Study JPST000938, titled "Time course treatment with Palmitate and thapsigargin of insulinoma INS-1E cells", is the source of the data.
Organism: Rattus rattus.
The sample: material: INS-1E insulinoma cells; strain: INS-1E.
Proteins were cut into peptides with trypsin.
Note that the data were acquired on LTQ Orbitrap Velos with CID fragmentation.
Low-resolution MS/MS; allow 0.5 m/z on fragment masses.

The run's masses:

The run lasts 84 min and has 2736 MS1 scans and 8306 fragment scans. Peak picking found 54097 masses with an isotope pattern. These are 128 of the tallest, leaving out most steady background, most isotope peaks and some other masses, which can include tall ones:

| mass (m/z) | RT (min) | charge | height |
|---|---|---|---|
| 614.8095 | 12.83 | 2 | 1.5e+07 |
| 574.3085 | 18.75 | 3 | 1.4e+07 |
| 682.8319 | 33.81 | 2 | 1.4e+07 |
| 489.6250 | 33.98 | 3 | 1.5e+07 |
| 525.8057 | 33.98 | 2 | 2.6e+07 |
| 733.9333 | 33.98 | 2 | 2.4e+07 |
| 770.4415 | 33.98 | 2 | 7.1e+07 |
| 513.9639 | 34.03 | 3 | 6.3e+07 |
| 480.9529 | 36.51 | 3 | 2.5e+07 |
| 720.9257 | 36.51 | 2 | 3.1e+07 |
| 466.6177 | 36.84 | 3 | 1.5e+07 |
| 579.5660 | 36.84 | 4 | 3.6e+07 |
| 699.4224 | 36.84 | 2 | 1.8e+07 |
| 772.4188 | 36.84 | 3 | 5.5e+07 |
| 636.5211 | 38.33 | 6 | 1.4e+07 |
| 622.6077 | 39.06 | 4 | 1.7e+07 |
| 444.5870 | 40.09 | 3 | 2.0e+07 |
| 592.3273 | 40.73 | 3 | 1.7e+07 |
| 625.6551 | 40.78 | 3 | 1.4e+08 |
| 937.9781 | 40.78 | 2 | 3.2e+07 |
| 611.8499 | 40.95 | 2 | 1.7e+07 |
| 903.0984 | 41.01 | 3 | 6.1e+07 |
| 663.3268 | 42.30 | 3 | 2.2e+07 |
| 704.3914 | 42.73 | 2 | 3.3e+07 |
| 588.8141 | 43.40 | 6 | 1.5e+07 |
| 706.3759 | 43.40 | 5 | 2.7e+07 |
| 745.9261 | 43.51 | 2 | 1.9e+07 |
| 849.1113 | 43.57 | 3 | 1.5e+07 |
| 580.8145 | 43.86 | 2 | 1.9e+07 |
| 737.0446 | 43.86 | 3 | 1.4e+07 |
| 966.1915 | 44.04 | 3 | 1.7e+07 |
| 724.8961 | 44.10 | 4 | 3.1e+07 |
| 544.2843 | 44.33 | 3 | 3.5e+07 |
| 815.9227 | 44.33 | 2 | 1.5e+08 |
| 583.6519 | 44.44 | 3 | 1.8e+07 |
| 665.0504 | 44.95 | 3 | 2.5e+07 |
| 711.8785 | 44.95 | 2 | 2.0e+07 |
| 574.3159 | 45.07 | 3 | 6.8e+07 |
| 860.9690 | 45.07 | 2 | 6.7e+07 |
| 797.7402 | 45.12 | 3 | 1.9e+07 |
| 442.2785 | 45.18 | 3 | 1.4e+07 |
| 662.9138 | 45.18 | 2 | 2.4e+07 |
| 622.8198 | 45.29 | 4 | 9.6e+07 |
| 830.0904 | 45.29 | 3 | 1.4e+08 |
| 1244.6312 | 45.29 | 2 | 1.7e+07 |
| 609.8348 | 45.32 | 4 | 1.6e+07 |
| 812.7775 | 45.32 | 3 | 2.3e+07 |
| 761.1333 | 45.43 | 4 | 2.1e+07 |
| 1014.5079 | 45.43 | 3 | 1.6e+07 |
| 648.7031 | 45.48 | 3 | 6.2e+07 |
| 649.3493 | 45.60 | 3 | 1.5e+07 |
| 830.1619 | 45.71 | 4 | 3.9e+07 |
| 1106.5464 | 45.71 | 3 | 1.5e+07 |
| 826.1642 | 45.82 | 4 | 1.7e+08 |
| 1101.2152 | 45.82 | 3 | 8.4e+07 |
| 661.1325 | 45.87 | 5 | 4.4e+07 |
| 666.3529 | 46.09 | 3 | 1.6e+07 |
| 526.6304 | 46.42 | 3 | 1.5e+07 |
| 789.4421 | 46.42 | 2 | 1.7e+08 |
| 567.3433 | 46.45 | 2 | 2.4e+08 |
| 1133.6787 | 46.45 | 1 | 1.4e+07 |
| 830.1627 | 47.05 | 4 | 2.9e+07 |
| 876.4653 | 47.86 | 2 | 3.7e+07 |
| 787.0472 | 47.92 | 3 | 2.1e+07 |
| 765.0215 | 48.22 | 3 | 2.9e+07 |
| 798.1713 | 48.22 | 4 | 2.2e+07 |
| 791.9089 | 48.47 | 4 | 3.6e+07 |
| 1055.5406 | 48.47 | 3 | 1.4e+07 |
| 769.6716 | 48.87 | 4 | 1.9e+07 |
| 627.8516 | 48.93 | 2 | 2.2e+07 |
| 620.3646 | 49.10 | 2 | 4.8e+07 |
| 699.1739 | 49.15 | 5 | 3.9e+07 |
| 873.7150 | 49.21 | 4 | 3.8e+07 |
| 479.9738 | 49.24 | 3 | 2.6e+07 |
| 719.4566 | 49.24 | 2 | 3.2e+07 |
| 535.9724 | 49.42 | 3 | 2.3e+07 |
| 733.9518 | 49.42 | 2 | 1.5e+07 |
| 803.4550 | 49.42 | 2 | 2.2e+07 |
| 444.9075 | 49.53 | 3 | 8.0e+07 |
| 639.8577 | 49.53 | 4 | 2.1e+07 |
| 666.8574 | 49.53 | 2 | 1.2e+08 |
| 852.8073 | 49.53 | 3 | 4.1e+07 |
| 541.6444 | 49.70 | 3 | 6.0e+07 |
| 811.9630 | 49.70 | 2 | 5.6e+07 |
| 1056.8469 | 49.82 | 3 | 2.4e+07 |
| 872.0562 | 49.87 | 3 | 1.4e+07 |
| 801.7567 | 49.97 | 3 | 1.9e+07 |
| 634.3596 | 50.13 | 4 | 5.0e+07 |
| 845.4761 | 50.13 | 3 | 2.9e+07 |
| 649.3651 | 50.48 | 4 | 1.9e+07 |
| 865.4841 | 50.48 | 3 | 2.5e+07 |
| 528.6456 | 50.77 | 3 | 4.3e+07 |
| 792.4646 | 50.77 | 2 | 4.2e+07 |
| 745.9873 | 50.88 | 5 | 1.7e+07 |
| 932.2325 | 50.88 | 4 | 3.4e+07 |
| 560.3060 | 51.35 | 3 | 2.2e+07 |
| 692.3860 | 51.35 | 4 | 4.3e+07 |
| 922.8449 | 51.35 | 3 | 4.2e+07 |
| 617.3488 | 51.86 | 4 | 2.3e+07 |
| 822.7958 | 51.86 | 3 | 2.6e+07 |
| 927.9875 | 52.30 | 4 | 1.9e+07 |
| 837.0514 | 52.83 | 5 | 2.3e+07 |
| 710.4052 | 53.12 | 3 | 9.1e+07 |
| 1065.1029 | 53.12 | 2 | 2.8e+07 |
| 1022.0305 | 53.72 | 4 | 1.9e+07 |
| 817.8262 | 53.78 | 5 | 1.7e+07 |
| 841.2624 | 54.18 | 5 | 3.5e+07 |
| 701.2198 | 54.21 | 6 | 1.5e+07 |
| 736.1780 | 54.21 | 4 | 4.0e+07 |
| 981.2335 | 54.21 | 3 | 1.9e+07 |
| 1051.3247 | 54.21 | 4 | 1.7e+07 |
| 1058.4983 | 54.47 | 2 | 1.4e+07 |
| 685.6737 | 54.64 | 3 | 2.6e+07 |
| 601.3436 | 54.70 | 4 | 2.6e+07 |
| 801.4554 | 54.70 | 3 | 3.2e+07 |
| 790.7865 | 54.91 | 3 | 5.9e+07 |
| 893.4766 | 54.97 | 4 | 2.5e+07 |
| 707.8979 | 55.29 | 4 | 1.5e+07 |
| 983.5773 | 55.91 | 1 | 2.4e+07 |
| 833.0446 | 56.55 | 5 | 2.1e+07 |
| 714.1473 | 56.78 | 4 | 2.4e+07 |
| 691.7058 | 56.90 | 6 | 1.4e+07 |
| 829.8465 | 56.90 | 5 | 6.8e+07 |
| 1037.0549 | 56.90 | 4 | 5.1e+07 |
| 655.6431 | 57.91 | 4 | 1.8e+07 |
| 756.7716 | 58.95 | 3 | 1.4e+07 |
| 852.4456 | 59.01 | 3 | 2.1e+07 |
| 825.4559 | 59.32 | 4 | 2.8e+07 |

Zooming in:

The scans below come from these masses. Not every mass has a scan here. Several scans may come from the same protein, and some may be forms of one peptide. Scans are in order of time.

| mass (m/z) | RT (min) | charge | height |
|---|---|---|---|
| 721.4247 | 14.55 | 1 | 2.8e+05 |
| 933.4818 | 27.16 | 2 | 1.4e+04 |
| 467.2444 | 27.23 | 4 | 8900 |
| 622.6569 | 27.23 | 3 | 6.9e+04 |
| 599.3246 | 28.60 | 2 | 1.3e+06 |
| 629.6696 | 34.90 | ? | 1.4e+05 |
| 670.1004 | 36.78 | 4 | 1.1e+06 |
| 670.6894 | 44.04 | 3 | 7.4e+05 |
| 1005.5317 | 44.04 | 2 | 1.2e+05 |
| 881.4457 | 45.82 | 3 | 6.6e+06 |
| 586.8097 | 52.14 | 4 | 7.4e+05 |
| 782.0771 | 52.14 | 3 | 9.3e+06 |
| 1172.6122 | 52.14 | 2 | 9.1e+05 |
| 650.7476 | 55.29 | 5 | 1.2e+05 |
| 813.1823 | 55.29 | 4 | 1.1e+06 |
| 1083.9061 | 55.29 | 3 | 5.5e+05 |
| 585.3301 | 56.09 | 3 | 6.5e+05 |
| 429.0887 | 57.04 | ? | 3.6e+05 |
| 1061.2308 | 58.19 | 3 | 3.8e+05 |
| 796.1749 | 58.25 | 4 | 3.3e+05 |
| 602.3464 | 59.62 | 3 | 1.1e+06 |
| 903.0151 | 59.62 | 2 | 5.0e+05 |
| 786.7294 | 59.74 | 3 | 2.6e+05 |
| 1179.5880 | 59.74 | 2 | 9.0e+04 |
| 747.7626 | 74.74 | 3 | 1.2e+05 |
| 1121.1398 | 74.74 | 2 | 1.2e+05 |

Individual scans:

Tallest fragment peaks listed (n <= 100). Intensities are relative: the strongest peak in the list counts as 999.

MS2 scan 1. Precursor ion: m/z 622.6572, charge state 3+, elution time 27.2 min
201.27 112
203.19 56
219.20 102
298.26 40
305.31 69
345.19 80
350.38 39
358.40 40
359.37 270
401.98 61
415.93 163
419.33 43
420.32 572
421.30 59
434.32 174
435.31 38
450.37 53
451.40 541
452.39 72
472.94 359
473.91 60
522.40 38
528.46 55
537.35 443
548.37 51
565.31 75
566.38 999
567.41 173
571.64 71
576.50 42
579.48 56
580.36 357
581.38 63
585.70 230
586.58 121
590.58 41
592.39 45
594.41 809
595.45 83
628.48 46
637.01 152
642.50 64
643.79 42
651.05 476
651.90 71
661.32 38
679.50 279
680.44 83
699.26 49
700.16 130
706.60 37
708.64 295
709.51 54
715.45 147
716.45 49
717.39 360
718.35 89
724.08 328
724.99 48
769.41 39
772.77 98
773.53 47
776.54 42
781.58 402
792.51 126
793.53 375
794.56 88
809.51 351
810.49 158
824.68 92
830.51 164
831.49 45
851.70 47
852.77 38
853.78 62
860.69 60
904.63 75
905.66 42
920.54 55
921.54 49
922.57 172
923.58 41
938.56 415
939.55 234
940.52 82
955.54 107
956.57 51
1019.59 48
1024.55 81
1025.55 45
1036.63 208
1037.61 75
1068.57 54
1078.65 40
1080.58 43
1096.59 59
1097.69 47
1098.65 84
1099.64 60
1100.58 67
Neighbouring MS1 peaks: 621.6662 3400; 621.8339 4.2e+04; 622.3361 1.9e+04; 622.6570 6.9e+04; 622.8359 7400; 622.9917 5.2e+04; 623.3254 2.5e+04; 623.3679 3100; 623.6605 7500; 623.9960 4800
Fragment ions: 451.40: y1; 566.38: y2; 679.50: y3; 793.53: y4; 922.57: y5; 1036.63: y6; 724.08: y9^2; 420.32: b1; 580.36: b2; 717.39: b3; 359.37: b3^2; 830.51: b4; 415.93: b4^2; 472.94: b5^2; 537.35: b6^2; 594.41: b7^2; 651.05: b8^2; 708.64: b9^2; 434.32: y1-NH3; 548.37: y2-H2O; 776.54: y4-NH3; 421.30: b1 M+1; 435.31: y1-NH3 M+1; 452.39: y1 M+1; 567.41: y2 M+1; 581.38: b2 M+1; 680.44: y3 M+1; 718.35: b3 M+1; 794.56: y4 M+1; 831.49: b4 M+1; 923.58: y5 M+1; 1037.61: y6 M+1
Candidate: (+304.21)-N(+0.98)C(+57.02)HLNENIDK(+304.21)
Probability correct: 0.99
From: Isopentenyl-diphosphate Delta-isomerase 1 (Idi1, O35760, Rattus norvegicus)

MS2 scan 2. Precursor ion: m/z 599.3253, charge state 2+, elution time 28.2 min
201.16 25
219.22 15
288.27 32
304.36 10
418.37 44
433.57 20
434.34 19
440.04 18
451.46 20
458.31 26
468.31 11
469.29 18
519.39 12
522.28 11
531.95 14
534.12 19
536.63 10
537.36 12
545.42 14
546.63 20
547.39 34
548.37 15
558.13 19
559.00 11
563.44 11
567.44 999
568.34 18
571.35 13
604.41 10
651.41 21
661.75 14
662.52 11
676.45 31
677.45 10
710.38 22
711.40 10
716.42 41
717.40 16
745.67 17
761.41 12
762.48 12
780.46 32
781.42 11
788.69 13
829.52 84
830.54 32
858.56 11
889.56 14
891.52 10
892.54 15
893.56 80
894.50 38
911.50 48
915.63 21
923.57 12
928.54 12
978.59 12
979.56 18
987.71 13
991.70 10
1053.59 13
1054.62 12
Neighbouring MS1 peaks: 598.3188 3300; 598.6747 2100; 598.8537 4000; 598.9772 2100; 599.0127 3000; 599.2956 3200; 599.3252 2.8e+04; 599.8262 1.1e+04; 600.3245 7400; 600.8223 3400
Fragment ions: none
Candidate: no peptide assigned

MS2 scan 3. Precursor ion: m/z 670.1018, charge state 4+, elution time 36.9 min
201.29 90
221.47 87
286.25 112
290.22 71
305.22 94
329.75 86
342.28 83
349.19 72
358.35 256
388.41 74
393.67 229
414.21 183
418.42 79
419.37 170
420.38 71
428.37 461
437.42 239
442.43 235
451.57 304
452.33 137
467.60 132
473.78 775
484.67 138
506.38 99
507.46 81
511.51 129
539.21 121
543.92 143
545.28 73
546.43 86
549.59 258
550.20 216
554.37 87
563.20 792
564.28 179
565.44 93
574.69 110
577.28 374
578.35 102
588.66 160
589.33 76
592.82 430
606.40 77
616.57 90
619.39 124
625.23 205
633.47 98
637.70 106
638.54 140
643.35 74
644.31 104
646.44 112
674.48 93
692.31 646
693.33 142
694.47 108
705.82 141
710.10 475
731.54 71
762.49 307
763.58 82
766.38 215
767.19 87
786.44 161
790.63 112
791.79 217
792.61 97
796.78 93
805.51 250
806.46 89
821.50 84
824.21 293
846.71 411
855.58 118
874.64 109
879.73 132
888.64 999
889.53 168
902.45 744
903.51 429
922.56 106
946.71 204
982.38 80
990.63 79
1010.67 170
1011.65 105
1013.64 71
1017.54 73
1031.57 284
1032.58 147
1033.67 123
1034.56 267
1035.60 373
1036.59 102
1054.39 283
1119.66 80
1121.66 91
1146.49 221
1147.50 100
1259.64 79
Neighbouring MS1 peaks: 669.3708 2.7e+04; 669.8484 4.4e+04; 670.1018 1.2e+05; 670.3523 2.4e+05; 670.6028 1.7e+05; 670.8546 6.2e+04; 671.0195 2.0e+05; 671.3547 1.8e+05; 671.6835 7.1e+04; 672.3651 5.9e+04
Fragment ions: 290.22: y2; 419.37: y3; 506.38: y4; 563.20: y5; 692.31: y6; 805.51: y7; 902.45: y8; 1031.57: y9; 1146.49: y10; 1259.64: y11; 846.71: y12^2; 946.71: y14^2; 982.38: y15^2; 1010.67: y16^2; 1054.39: y17^2; 442.43: b1; 286.25: b2^2; 329.75: b3^2; 358.35: b4^2; 786.44: b5; 437.42: b6^2; 710.10: b8^2; 766.38: b9^2; 824.21: b10^2; 888.64: b11^2; 592.82: b11^3; 545.28: y5-H2O; 414.21: a1; 564.28: y5 M+1; 693.33: y6 M+1; 806.46: y7 M+1; 903.51: y8 M+1; 1032.58: y9 M+1; 1147.50: y10 M+1
Candidate: (+304.21)-HESGASIK(+304.21)IDEPLEGSEDR
Probability correct: 0.99
From: Heterogeneous nuclear ribonucleoprotein K (Hnrnpk, P61980, Rattus norvegicus)

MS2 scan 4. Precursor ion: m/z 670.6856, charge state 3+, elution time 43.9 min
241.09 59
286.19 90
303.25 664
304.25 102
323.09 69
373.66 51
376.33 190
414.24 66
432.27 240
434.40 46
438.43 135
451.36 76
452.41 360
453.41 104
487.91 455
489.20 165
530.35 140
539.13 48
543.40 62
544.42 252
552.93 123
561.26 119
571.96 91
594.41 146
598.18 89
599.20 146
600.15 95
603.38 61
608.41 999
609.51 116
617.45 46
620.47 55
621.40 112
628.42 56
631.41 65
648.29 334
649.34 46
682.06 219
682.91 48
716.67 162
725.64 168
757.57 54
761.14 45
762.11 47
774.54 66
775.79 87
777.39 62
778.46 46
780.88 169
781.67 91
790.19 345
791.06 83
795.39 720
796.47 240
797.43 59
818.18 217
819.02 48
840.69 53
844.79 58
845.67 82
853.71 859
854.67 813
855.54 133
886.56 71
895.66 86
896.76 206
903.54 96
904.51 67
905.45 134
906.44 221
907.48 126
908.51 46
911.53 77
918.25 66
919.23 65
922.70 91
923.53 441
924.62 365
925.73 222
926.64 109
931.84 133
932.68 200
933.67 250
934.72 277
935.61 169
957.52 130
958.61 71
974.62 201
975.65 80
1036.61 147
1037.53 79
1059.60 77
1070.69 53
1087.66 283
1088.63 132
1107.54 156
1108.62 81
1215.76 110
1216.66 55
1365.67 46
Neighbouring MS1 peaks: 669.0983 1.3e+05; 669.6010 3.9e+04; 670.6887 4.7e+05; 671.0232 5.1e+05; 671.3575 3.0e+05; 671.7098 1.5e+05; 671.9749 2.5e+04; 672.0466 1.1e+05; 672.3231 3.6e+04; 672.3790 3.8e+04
Fragment ions: 303.25: y2; 432.27: y3; 561.26: y4; 648.29: y5; 795.39: y6; 923.53: y7; 1036.61: y8; 1107.54: y9; 1365.67: y11; 818.18: y13^2; 376.33: b1; 774.54: b4; 903.54: b5; 452.41: b5^2; 974.62: b6; 487.91: b6^2; 1087.66: b7; 544.42: b7^2; 1215.76: b8; 608.41: b8^2; 682.06: b9^2; 725.64: b10^2; 790.19: b11^2; 286.19: y2-NH3; 414.24: y3-H2O; 543.40: y4-H2O; 631.41: y5-NH3; 777.39: y6-H2O; 905.45: y7-H2O; 906.44: y7-NH3; 628.42: b3-NH3; 757.57: b4-NH3; 886.56: b5-NH3; 1070.69: b7-NH3; 716.67: b10-H2O^2; 845.67: b12-H2O^2; 617.45: a3; 649.34: y5 M+1; 796.47: y6 M+1; 904.51: b5 M+1; 907.48: y7-NH3 M+1; 975.65: b6 M+1; 1037.53: y8 M+1; 1088.63: b7 M+1; 1108.62: y9 M+1; 1216.66: b8 M+1
Candidate: (+304.21)-ALREEAIQFSEEQR
Probability correct: 0.99
From: X-ray repair cross complementing 5 (Xrcc5, A0ABK0LB79, Rattus norvegicus)

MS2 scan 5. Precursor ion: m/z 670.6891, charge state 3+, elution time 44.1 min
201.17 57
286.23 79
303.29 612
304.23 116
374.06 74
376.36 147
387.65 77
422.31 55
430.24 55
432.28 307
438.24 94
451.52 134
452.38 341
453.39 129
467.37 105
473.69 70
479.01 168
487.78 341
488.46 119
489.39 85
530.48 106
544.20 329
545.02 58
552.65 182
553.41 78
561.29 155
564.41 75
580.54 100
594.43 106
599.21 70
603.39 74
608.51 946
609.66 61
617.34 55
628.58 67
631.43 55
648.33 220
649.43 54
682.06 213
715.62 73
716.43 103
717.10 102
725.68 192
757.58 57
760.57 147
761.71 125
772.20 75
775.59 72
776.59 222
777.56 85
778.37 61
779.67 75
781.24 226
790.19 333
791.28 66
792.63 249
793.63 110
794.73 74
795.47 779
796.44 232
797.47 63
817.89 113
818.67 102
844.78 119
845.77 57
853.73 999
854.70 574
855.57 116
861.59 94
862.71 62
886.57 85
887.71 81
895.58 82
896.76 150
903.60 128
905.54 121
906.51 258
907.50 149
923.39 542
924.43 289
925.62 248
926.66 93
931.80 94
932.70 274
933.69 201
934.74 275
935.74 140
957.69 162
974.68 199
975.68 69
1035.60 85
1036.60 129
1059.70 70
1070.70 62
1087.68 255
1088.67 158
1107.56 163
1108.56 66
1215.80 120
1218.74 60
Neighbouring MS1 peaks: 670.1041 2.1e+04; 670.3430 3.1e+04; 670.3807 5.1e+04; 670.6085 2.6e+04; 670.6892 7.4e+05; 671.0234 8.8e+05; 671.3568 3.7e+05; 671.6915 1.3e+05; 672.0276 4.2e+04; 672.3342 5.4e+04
Same precursor as scan 4 and at about the same time. Recurring here: that scan's y3, y4, y5, y6, y7, y8, y9 and y13^2.
Fragment ions: 303.29: y2; 432.28: y3; 561.29: y4; 648.33: y5; 795.47: y6; 923.39: y7; 1036.60: y8; 1107.56: y9; 817.89: y13^2; 376.36: b1; 903.60: b5; 452.38: b5^2; 974.68: b6; 487.78: b6^2; 1087.68: b7; 1215.80: b8; 608.51: b8^2; 682.06: b9^2; 725.68: b10^2; 790.19: b11^2; 286.23: y2-NH3; 757.58: b4-NH3; 886.57: b5-NH3; 1070.70: b7-NH3; 544.20: b7^2 or y4-NH3; 649.43: y5 M+1; 796.44: y6 M+1; 924.43: y7 M+1; 975.68: b6 M+1; 1088.67: b7 M+1; 1108.56: y9 M+1
Candidate: (+304.21)-ALREEAIQFSEEQR
Probability correct: 0.99
From: X-ray repair cross complementing 5 (Xrcc5, A0ABK0LB79, Rattus norvegicus)

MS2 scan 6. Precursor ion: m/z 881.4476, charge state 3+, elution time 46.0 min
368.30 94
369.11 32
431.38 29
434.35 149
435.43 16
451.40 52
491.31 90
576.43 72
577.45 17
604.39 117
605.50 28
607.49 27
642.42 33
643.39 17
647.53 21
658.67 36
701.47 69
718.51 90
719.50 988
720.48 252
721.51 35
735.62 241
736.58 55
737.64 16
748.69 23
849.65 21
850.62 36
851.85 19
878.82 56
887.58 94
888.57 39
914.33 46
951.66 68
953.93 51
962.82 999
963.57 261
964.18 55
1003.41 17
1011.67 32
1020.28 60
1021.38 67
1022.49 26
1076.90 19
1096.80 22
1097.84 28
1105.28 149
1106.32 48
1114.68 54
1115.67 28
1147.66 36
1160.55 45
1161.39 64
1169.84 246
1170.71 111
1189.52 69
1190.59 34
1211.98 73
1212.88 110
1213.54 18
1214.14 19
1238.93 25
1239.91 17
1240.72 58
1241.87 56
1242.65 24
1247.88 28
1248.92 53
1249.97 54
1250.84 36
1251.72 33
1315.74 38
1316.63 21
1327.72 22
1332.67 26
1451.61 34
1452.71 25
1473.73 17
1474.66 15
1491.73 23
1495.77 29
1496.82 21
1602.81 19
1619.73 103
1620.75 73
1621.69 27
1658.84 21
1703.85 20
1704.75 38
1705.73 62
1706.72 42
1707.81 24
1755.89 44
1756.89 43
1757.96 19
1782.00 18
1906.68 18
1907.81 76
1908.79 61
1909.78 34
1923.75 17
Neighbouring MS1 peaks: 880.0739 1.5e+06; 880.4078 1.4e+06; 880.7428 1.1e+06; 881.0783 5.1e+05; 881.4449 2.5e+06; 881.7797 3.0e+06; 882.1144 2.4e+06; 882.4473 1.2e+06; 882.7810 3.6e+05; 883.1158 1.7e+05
Fragment ions: 451.40: y1; 607.49: y2; 735.62: y3; 368.30: y3^2; 850.62: y4; 951.66: y5; 1114.68: y6; 1332.67: y7; 1495.77: y8; 748.69: y8^2; 1658.84: y9; 1755.89: y10; 962.82: y12^2; 1020.28: y13^2; 1105.28: y15^2; 434.35: b1; 491.31: b2; 604.39: b3; 719.50: b4; 887.58: b6; 1147.66: b8; 718.51: y3-NH3; 1315.74: y7-NH3; 701.47: b4-H2O; 576.43: a3; 435.43: b1 M+1; 605.50: b3 M+1; 720.48: b4 M+1; 736.58: y3 M+1; 888.57: b6 M+1; 1115.67: y6 M+1; 1316.63: y7-NH3 M+1; 1496.82: y8 M+1; 1756.89: y10 M+1
Candidate: (+304.21)-EGIDPAPYYW(+31.99)YTDQRK(+304.21)
Probability correct: 0.90
From: Asparagine--tRNA ligase, cytoplasmic (Nars1, F1LPV0, Rattus norvegicus)

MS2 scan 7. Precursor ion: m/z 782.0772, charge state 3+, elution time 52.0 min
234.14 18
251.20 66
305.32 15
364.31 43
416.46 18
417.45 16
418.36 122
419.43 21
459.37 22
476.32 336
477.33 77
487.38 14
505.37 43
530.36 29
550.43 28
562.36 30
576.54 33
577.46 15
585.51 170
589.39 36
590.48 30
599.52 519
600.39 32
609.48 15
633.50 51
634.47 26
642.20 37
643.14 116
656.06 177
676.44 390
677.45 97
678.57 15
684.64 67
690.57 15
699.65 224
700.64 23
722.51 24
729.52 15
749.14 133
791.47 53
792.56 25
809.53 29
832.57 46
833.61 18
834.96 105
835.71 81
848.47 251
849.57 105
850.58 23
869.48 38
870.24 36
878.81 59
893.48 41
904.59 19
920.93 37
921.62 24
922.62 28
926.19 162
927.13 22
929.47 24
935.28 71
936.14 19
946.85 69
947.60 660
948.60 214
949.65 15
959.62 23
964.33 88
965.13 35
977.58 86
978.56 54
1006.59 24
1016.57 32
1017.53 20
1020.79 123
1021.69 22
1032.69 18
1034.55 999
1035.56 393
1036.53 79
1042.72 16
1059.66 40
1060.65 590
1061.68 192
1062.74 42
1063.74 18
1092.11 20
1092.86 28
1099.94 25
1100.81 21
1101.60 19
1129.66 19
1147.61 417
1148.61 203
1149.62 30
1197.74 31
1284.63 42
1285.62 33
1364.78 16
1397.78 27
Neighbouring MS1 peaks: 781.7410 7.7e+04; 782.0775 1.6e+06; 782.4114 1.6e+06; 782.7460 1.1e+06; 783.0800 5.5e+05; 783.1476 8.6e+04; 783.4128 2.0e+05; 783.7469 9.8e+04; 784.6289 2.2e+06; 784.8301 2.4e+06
Fragment ions: 476.32: y4; 589.39: y5; 676.44: y6; 791.47: y7; 848.47: y8; 977.58: y9; 1034.55: y10; 1147.61: y11; 1284.63: y12; 1397.78: y13; 699.65: y13^2; 964.33: y19^2; 418.36: b1; 505.37: b2; 562.36: b3; 633.50: b4; 832.57: b6; 947.60: b7; 1060.65: b8; 1197.74: b9; 599.52: b9^2; 656.06: b10^2; 684.64: b11^2; 749.14: b12^2; 834.96: b14^2; 935.28: b16^2; 1016.57: y10-H2O; 926.19: b16-H2O^2; 643.14: y12^2 or y19^3; 419.43: b1 M+1; 634.47: b4 M+1; 677.45: y6 M+1; 833.61: b6 M+1; 849.57: y8 M+1; 948.60: b7 M+1; 978.56: y9 M+1; 1035.56: y10 M+1; 1061.68: b8 M+1; 1148.61: y11 M+1; 1285.62: y12 M+1
Candidate: (+304.21)-LSGAQADLHIGEGDSIPFGR
Probability correct: 0.99
From: Persulfide dioxygenase ETHE1, mitochondrial (Ethe1, A6J903, Rattus norvegicus)

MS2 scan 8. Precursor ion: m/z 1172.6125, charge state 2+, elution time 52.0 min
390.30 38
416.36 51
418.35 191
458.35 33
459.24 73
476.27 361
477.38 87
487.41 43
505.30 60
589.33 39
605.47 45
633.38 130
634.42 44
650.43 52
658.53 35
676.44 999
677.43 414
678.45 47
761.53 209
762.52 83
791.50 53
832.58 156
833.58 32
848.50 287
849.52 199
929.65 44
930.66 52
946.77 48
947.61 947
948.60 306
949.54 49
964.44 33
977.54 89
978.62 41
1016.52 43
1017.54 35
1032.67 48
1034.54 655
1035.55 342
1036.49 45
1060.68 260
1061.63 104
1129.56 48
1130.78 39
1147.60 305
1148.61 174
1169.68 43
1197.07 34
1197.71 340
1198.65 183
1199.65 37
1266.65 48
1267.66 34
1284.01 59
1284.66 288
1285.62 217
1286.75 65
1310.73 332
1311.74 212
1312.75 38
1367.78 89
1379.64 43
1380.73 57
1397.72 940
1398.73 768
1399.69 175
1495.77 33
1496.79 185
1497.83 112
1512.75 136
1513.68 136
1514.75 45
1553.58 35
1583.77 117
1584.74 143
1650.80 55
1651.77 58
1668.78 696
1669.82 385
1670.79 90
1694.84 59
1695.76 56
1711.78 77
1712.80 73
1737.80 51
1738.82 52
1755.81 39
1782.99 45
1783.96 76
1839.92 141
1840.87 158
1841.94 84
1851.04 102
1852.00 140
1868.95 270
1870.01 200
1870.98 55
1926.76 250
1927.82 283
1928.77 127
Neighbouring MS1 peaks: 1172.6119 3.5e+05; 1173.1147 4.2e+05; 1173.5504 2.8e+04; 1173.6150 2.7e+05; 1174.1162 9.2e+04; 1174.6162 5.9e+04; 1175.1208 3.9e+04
The same neutral mass as scan 7, in a different charge state and at about the same time. Shared peaks include that scan's y6, y7, y8, y9, y10, y11, y12 and y13.
Fragment ions: 476.27: y4; 589.33: y5; 676.44: y6; 791.50: y7; 848.50: y8; 977.54: y9; 1034.54: y10; 1147.60: y11; 1284.66: y12; 1397.72: y13; 1512.75: y14; 1583.77: y15; 1711.78: y16; 1782.99: y17; 1839.92: y18; 418.35: b1; 505.30: b2; 633.38: b4; 761.53: b5; 832.58: b6; 947.61: b7; 1060.68: b8; 1197.71: b9; 1310.73: b10; 1367.78: b11; 1496.79: b12; 1668.78: b14; 1755.81: b15; 1868.95: b16; 458.35: y4-H2O; 459.24: y4-NH3; 1016.52: y10-H2O; 1129.56: y11-H2O; 1266.65: y12-H2O; 1379.64: y13-H2O; 1380.73: y13-NH3; 1495.77: y14-NH3; 1694.84: y16-NH3; 487.41: b2-H2O; 929.65: b7-H2O; 1650.80: b14-H2O; 1851.04: b16-H2O; 1852.00: b16-NH3; 390.30: a1; 605.47: a4; 1032.67: a8; 1169.68: a9; 634.42: b4 M+1; 677.43: y6 M+1; 762.52: b5 M+1; 833.58: b6 M+1; 849.52: y8 M+1; 948.60: b7 M+1; 978.62: y9 M+1; 1035.55: y10 M+1; 1061.63: b8 M+1; 1148.61: y11 M+1; 1198.65: b9 M+1; 1285.62: y12 M+1; 1311.74: b10 M+1; 1398.73: y13 M+1; 1497.83: b12 M+1; 1513.68: y14 M+1; 1584.74: y15 M+1; 1669.82: b14 M+1; 1695.76: y16-NH3 M+1; 1712.80: y16 M+1; 1840.87: y18 M+1; 1870.01: b16 M+1
Candidate: (+304.21)-LSGAQADLHIGEGDSIPFGR
Probability correct: 0.99
From: Persulfide dioxygenase ETHE1, mitochondrial (Ethe1, A6J903, Rattus norvegicus)

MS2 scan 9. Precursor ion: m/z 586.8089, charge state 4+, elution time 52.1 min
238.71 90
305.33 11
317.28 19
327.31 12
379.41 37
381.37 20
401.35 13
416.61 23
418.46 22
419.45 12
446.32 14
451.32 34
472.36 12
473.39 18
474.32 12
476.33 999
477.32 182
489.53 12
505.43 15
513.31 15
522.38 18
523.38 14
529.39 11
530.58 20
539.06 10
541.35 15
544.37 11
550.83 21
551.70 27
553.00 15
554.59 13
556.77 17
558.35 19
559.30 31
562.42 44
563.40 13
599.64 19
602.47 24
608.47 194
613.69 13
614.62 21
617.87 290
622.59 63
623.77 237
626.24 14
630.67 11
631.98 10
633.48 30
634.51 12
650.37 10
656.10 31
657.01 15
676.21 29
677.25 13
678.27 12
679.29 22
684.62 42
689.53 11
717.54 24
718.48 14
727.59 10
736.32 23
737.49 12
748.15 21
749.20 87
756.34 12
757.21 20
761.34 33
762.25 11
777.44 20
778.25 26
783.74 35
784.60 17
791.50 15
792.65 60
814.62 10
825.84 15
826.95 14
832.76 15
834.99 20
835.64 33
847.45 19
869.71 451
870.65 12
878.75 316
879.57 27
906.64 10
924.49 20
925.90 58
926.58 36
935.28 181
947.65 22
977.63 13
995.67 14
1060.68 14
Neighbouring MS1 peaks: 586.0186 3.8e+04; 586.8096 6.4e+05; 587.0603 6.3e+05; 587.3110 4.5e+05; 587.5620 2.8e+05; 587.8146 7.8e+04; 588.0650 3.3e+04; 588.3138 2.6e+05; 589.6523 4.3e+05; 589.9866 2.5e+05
The same neutral mass as scan 7, at another charge and at about the same time. Shared peaks include that scan's b3, b4, b7, b10^2, b11^2, b12^2, b16^2 and y4.
Fragment ions: 379.41: y3; 476.33: y4; 238.71: y4^2; 757.21: y14^2; 792.65: y15^2; 418.46: b1; 562.42: b3; 633.48: b4; 761.34: b5; 947.65: b7; 656.10: b10^2; 684.62: b11^2; 749.20: b12^2; 878.75: b15^2; 935.28: b16^2; 869.71: b15-H2O^2; 563.40: b3 M+1; 634.51: b4 M+1; 762.25: b5 M+1
Candidate: (+304.21)-LSGAQADLHIGEGDSIPFGR
Probability correct: 0.99
From: Persulfide dioxygenase ETHE1, mitochondrial (Ethe1, A6J903, Rattus norvegicus)

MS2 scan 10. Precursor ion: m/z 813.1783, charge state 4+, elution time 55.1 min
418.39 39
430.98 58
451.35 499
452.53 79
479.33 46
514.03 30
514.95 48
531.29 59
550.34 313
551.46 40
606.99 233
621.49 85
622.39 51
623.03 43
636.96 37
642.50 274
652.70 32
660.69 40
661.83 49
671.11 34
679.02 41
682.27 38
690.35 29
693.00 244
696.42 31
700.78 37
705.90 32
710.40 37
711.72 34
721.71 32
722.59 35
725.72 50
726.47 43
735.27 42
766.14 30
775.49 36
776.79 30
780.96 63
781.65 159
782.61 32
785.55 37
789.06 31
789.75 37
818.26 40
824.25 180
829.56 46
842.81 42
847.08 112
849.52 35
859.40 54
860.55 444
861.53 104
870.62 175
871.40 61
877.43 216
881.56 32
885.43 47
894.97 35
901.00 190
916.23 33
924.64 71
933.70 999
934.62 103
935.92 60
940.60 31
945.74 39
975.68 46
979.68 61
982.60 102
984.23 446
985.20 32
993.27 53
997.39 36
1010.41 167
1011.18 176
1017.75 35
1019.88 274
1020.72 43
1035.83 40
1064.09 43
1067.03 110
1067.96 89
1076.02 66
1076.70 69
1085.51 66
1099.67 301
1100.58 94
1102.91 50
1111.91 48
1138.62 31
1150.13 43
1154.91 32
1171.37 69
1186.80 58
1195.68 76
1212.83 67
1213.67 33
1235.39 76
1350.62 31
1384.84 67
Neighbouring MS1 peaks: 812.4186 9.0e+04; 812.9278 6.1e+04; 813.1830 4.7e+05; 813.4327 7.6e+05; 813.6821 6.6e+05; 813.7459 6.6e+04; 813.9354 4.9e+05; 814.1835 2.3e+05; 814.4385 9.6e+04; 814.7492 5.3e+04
Fragment ions: 451.35: y1; 550.34: y2; 621.49: y3; 781.65: y4; 933.70: y13^2; 984.23: y14^2; 1019.88: y15^2; 418.39: b1; 860.55: b5; 1099.67: b8; 1212.83: b9; 606.99: b9^2; 1384.84: b11; 693.00: b11^2; 1067.03: y16-H2O^2; 642.50: b3-H2O or b10^2; 452.53: y1 M+1; 551.46: y2 M+1; 782.61: y4 M+1; 861.53: b5 M+1; 1100.58: b8 M+1; 1213.67: b9 M+1
Candidate: (+304.21)-IIEEAPAAIATPAVFEHM(+15.99)EQC(+57.02)AVK(+304.21)
Probability correct: 0.99
From: Acetyl-CoA carboxylase 1 (Acaca, P11497, Rattus norvegicus)

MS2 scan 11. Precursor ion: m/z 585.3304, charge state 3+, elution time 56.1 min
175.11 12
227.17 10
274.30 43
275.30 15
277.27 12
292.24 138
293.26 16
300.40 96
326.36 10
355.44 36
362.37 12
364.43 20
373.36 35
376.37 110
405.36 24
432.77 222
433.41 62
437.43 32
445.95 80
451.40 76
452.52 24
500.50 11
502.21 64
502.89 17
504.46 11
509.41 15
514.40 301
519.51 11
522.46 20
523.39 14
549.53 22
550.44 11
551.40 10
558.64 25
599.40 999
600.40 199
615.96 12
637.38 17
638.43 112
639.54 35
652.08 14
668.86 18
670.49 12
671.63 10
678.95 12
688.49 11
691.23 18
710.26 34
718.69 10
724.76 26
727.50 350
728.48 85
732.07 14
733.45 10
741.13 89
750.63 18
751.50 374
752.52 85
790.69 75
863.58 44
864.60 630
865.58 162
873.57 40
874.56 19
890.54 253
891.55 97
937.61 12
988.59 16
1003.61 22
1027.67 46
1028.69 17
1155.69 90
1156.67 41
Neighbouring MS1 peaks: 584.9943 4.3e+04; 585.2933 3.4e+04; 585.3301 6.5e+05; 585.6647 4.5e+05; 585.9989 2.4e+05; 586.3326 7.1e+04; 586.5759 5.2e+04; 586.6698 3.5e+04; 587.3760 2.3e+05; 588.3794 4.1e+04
Fragment ions: 274.30: y2; 373.36: y3; 599.40: y5; 300.40: y5^2; 727.50: y6; 890.54: y7; 445.95: y7^2; 1003.61: y8; 638.43: b3; 751.50: b4; 376.37: b4^2; 864.60: b5; 432.77: b5^2; 1027.67: b6; 514.40: b6^2; 1155.69: b7; 741.13: b10^2; 790.69: b11^2; 873.57: y7-NH3; 600.40: y5 M+1; 639.54: b3 M+1; 728.48: y6 M+1; 752.52: b4 M+1; 865.58: b5 M+1; 874.56: y7-NH3 M+1; 891.55: y7 M+1; 1028.69: b6 M+1; 1156.67: b7 M+1
Candidate: (+304.21)-GFELLYQPEVVR
Probability correct: 0.99
From: Splicing regulator ARVCF (Arvcf, B4F7F3, Rattus norvegicus)

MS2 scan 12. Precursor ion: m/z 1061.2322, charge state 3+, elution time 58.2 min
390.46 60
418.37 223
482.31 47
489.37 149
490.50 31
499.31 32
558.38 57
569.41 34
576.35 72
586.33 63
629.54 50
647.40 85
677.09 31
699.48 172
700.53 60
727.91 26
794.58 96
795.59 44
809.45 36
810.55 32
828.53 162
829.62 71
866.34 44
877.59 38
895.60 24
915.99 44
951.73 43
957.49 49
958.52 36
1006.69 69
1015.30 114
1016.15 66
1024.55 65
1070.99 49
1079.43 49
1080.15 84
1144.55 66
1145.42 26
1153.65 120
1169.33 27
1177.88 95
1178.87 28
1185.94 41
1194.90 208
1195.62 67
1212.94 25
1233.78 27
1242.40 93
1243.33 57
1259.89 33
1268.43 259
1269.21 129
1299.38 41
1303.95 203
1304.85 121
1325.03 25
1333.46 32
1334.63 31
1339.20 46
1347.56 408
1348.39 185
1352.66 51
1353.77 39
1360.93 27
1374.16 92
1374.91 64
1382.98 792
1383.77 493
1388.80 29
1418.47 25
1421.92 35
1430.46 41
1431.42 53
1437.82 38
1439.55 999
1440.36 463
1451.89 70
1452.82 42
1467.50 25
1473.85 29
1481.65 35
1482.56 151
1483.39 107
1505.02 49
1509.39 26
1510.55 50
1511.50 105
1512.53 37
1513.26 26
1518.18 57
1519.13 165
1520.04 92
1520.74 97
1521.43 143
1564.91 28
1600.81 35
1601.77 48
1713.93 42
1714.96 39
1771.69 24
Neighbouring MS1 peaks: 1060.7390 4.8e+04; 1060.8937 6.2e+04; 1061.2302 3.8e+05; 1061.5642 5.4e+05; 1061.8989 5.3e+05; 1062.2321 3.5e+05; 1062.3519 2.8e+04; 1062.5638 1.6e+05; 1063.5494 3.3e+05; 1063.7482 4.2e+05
Fragment ions: 499.31: y4; 586.33: y5; 699.48: y6; 828.53: y7; 957.49: y8; 727.91: y12^2; 809.45: y13^2; 1015.30: y17^2; 1194.90: y20^2; 1268.43: y21^2; 1303.95: y22^2; 1347.56: y23^2; 1382.98: y24^2; 418.37: b1; 489.37: b2; 576.35: b3; 647.40: b4; 794.58: b5; 895.60: b6; 1024.55: b7; 1153.65: b8; 1352.66: b10; 1451.89: b11; 1564.91: b12; 1177.88: b18^2; 1242.40: b19^2; 482.31: y4-NH3; 1437.82: y12-NH3; 1713.93: y14-NH3; 558.38: b3-H2O; 629.54: b4-H2O; 877.59: b6-H2O; 490.50: b2 M+1; 700.53: y6 M+1; 795.59: b5 M+1; 829.62: y7 M+1; 958.52: y8 M+1; 1353.77: b10 M+1; 1452.82: b11 M+1; 1714.96: y14-NH3 M+1
Candidate: (+304.21)-LASAFTEEQAVLYNQRVEEISPNIR
Probability correct: 0.99
From: Signal recognition particle subunit SRP68 (Srp68, A0A8I6G2B2, Rattus norvegicus)

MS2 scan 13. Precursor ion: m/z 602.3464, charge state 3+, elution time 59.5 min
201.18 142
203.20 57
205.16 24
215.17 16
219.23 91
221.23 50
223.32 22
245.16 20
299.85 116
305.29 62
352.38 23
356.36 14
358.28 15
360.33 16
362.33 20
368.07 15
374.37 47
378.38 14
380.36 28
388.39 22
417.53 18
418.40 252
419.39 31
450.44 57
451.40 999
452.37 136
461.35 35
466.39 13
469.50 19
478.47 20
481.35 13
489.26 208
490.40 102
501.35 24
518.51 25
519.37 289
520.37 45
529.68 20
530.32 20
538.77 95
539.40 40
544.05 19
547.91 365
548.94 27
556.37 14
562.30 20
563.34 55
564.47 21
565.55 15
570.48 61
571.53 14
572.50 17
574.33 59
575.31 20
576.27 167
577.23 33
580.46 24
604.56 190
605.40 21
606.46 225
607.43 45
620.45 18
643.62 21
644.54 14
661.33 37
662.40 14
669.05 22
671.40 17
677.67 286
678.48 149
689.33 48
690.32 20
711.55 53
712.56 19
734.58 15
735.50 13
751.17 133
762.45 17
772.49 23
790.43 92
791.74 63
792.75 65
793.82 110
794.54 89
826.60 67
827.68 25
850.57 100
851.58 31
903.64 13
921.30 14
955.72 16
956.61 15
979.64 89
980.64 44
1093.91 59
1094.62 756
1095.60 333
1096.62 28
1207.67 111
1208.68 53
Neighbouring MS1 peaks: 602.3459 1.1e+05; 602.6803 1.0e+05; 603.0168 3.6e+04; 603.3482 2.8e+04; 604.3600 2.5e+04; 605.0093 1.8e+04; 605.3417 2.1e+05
Fragment ions: 451.40: y1; 299.85: y2^2; 711.55: y3; 826.60: y4; 418.40: b1; 519.37: b2; 606.46: b3; 850.57: b5; 979.64: b6; 1094.62: b7; 547.91: b7^2; 1207.67: b8; 604.56: b8^2; 580.46: y2-H2O; 501.35: b2-H2O; 538.77: b7-H2O^2; 419.39: b1 M+1; 452.37: y1 M+1; 520.37: b2 M+1; 607.43: b3 M+1; 712.56: y3 M+1; 827.68: y4 M+1; 851.58: b5 M+1; 980.64: b6 M+1; 1095.60: b7 M+1; 1208.68: b8 M+1
Candidate: (+304.21)-LTSPFEDIFK(+304.21)
Probability correct: 0.99
From: DNA polymerase alpha subunit B (Pola2, O89043, Rattus norvegicus)

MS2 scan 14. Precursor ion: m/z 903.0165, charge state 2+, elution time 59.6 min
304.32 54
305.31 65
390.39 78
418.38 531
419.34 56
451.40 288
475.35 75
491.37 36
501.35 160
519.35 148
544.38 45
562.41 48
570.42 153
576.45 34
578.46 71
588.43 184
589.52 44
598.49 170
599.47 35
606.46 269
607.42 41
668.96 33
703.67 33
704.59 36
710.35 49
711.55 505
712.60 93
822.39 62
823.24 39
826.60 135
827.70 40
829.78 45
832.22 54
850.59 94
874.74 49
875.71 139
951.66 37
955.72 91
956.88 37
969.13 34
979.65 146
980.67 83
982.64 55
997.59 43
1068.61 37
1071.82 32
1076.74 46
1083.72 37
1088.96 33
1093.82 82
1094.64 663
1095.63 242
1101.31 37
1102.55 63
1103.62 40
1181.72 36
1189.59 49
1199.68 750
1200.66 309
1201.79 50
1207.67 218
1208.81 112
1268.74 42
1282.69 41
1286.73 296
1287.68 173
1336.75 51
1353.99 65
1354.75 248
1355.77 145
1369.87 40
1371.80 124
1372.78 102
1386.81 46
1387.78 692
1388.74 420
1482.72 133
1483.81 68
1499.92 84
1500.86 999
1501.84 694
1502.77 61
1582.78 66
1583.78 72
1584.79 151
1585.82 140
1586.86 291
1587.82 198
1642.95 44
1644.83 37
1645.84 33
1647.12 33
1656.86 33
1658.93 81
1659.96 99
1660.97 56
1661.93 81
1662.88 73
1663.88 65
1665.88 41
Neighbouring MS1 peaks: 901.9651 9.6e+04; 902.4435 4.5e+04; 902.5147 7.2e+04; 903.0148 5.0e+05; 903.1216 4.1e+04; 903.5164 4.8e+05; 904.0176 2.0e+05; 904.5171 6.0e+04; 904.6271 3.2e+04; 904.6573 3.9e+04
Same neutral mass as scan 13, in a different charge state and at about the same time. The peaks in common include scan 13's b3, b5, b6, b7, b8, y1, y3 and y4.
Fragment ions: 451.40: y1; 598.49: y2; 711.55: y3; 826.60: y4; 955.72: y5; 1199.68: y7; 1286.73: y8; 1387.78: y9; 418.38: b1; 519.35: b2; 606.46: b3; 850.59: b5; 979.65: b6; 1094.64: b7; 1207.67: b8; 1354.75: b9; 1181.72: y7-H2O; 1268.74: y8-H2O; 1369.87: y9-H2O; 501.35: b2-H2O; 588.43: b3-H2O; 1076.74: b7-H2O; 1336.75: b9-H2O; 390.39: a1; 491.37: a2; 578.46: a3; 419.34: b1 M+1; 589.52: b3-H2O M+1; 599.47: y2 M+1; 607.42: b3 M+1; 712.60: y3 M+1; 827.70: y4 M+1; 956.88: y5 M+1; 980.67: b6 M+1; 1095.63: b7 M+1; 1200.66: y7 M+1; 1208.81: b8 M+1; 1287.68: y8 M+1; 1355.77: b9 M+1; 1388.74: y9 M+1
Candidate: (+304.21)-LTSPFEDIFK(+304.21)
Probability correct: 0.99
From: DNA polymerase alpha subunit B (Pola2, O89043, Rattus norvegicus)

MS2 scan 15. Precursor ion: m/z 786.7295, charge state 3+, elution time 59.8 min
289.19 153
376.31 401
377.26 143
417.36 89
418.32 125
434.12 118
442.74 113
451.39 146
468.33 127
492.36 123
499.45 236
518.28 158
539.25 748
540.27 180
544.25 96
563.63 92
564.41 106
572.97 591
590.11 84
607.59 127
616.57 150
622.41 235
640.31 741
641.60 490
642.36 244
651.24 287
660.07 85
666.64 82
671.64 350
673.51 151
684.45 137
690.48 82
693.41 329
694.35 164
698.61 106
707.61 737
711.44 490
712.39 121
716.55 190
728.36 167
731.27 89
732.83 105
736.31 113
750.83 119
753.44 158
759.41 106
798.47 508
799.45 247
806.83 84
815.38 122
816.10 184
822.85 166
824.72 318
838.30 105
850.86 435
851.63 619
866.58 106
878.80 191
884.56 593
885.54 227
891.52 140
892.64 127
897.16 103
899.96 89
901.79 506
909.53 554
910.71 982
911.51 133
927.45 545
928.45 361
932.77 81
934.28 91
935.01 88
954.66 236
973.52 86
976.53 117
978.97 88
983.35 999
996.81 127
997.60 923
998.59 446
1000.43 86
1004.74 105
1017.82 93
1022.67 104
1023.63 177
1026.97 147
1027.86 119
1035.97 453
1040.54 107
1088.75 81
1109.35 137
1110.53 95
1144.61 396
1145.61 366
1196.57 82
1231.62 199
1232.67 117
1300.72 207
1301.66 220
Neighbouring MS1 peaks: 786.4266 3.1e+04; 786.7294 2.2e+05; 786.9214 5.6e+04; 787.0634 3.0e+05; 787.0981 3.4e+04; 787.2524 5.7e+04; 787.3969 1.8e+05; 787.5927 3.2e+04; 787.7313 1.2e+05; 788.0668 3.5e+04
Fragment ions: 289.19: y2; 376.31: y3; 539.25: y4; 640.31: y5; 711.44: y6; 798.47: y7; 927.45: y8; 1040.54: y9; 564.41: y10^2; 838.30: y15^2; 468.33: b1; 684.45: b3; 884.56: b5; 997.60: b6; 1144.61: b7; 1231.62: b8; 660.07: b9^2; 716.55: b10^2; 824.72: b12^2; 910.71: b14^2; 1035.97: b16^2; 753.44: b4-H2O; 866.58: b5-H2O; 707.61: b10-H2O^2; 377.26: y3 M+1; 540.27: y4 M+1; 712.39: y6 M+1; 799.45: y7 M+1; 885.54: b5 M+1; 928.45: y8 M+1; 998.59: b6 M+1; 1232.67: b8 M+1
Candidate: (+304.21)-YSESLLFSSLESATYSNR
Probability correct: 0.99
From: Mitochondrial import receptor subunit TOM34 (Tomm34, Q3KRD5, Rattus norvegicus)

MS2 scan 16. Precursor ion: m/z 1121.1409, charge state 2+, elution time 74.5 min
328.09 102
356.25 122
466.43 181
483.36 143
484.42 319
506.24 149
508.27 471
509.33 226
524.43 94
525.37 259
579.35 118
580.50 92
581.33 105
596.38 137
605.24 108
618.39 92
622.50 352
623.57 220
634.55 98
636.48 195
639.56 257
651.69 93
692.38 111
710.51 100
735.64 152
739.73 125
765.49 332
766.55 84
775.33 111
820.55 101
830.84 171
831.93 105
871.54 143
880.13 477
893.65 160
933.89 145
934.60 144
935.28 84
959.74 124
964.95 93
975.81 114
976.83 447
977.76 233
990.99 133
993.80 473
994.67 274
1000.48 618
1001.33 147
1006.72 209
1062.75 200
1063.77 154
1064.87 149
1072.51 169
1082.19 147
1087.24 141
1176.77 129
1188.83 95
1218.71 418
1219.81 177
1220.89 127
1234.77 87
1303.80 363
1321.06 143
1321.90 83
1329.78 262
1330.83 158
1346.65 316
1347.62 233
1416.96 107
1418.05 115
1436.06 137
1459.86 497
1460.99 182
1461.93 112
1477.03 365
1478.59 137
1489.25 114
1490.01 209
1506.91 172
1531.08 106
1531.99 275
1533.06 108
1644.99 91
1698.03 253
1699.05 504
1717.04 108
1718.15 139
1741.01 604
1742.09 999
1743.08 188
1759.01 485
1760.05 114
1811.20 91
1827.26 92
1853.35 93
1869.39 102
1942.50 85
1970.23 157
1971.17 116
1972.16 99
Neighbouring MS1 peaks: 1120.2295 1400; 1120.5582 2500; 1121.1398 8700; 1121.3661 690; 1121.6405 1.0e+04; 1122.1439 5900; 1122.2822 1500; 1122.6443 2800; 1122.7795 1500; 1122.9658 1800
Fragment ions: 525.37: y4; 639.56: y5; 993.80: y8; 1477.03: y12; 1000.48: y17^2; 356.25: b3; 484.42: b4; 581.33: b5; 765.49: b7; 1006.72: b9; 1490.01: b13; 1717.04: b15; 1970.23: b17; 622.50: y5-NH3; 735.64: y6-NH3; 975.81: y8-H2O; 1531.08: y13-NH3; 466.43: b4-H2O; 1699.05: b15-H2O; 766.55: b7 M+1; 994.67: y8 M+1; 1718.15: b15 M+1; 1971.17: b17 M+1
Candidate: (+42.01)-AELQPLALQLEQLLNPRPR
Probability correct: 0.99
From: Protein AATF (Aatf, Q9QYW0, Rattus norvegicus)

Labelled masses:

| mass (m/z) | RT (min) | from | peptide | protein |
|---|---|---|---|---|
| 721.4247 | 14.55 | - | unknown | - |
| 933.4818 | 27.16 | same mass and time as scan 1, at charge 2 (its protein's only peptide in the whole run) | (+304.21)-N(+0.98)C(+57.02)HLNENIDK(+304.21) | Idi1 (rests on one peptide) |
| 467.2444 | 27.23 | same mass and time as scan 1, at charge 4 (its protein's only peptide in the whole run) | (+304.21)-N(+0.98)C(+57.02)HLNENIDK(+304.21) | Idi1 (rests on one peptide) |
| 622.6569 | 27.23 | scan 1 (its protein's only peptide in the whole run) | (+304.21)-N(+0.98)C(+57.02)HLNENIDK(+304.21) | Idi1 (rests on one peptide) |
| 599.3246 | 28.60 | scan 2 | unknown | - |
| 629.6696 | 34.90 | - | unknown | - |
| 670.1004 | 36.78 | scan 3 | (+304.21)-HESGASIK(+304.21)IDEPLEGSEDR | Hnrnpk |
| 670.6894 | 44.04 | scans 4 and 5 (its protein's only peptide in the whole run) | (+304.21)-ALREEAIQFSEEQR | Xrcc5 (rests on one peptide) |
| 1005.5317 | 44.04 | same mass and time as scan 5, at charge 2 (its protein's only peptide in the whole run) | (+304.21)-ALREEAIQFSEEQR | Xrcc5 (rests on one peptide) |
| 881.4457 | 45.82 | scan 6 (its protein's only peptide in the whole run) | (+304.21)-EGIDPAPYYW(+31.99)YTDQRK(+304.21) | Nars1 (rests on one peptide) |
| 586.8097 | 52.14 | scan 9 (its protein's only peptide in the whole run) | (+304.21)-LSGAQADLHIGEGDSIPFGR | Ethe1 (rests on one peptide) |
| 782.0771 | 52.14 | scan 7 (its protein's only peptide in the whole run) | (+304.21)-LSGAQADLHIGEGDSIPFGR | Ethe1 (rests on one peptide) |
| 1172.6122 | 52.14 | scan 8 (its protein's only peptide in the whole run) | (+304.21)-LSGAQADLHIGEGDSIPFGR | Ethe1 (rests on one peptide) |
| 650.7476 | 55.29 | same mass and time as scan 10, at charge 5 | (+304.21)-IIEEAPAAIATPAVFEHM(+15.99)EQC(+57.02)AVK(+304.21) | Acaca |
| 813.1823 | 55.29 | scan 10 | (+304.21)-IIEEAPAAIATPAVFEHM(+15.99)EQC(+57.02)AVK(+304.21) | Acaca |
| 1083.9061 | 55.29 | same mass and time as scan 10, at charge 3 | (+304.21)-IIEEAPAAIATPAVFEHM(+15.99)EQC(+57.02)AVK(+304.21) | Acaca |
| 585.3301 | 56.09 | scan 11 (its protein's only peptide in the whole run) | (+304.21)-GFELLYQPEVVR | Arvcf (rests on one peptide) |
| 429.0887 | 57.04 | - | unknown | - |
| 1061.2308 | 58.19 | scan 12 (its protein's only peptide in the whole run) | (+304.21)-LASAFTEEQAVLYNQRVEEISPNIR | Srp68 (rests on one peptide) |
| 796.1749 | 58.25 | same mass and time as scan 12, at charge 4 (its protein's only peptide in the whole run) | (+304.21)-LASAFTEEQAVLYNQRVEEISPNIR | Srp68 (rests on one peptide) |
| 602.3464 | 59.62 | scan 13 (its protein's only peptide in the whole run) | (+304.21)-LTSPFEDIFK(+304.21) | Pola2 (rests on one peptide) |
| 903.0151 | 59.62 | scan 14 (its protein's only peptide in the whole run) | (+304.21)-LTSPFEDIFK(+304.21) | Pola2 (rests on one peptide) |
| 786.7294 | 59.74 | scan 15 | (+304.21)-YSESLLFSSLESATYSNR | Tomm34 |
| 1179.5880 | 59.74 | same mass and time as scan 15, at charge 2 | (+304.21)-YSESLLFSSLESATYSNR | Tomm34 |
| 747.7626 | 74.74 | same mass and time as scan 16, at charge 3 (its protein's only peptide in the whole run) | (+42.01)-AELQPLALQLEQLLNPRPR | Aatf (rests on one peptide) |
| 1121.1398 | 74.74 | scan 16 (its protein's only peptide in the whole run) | (+42.01)-AELQPLALQLEQLLNPRPR | Aatf (rests on one peptide) |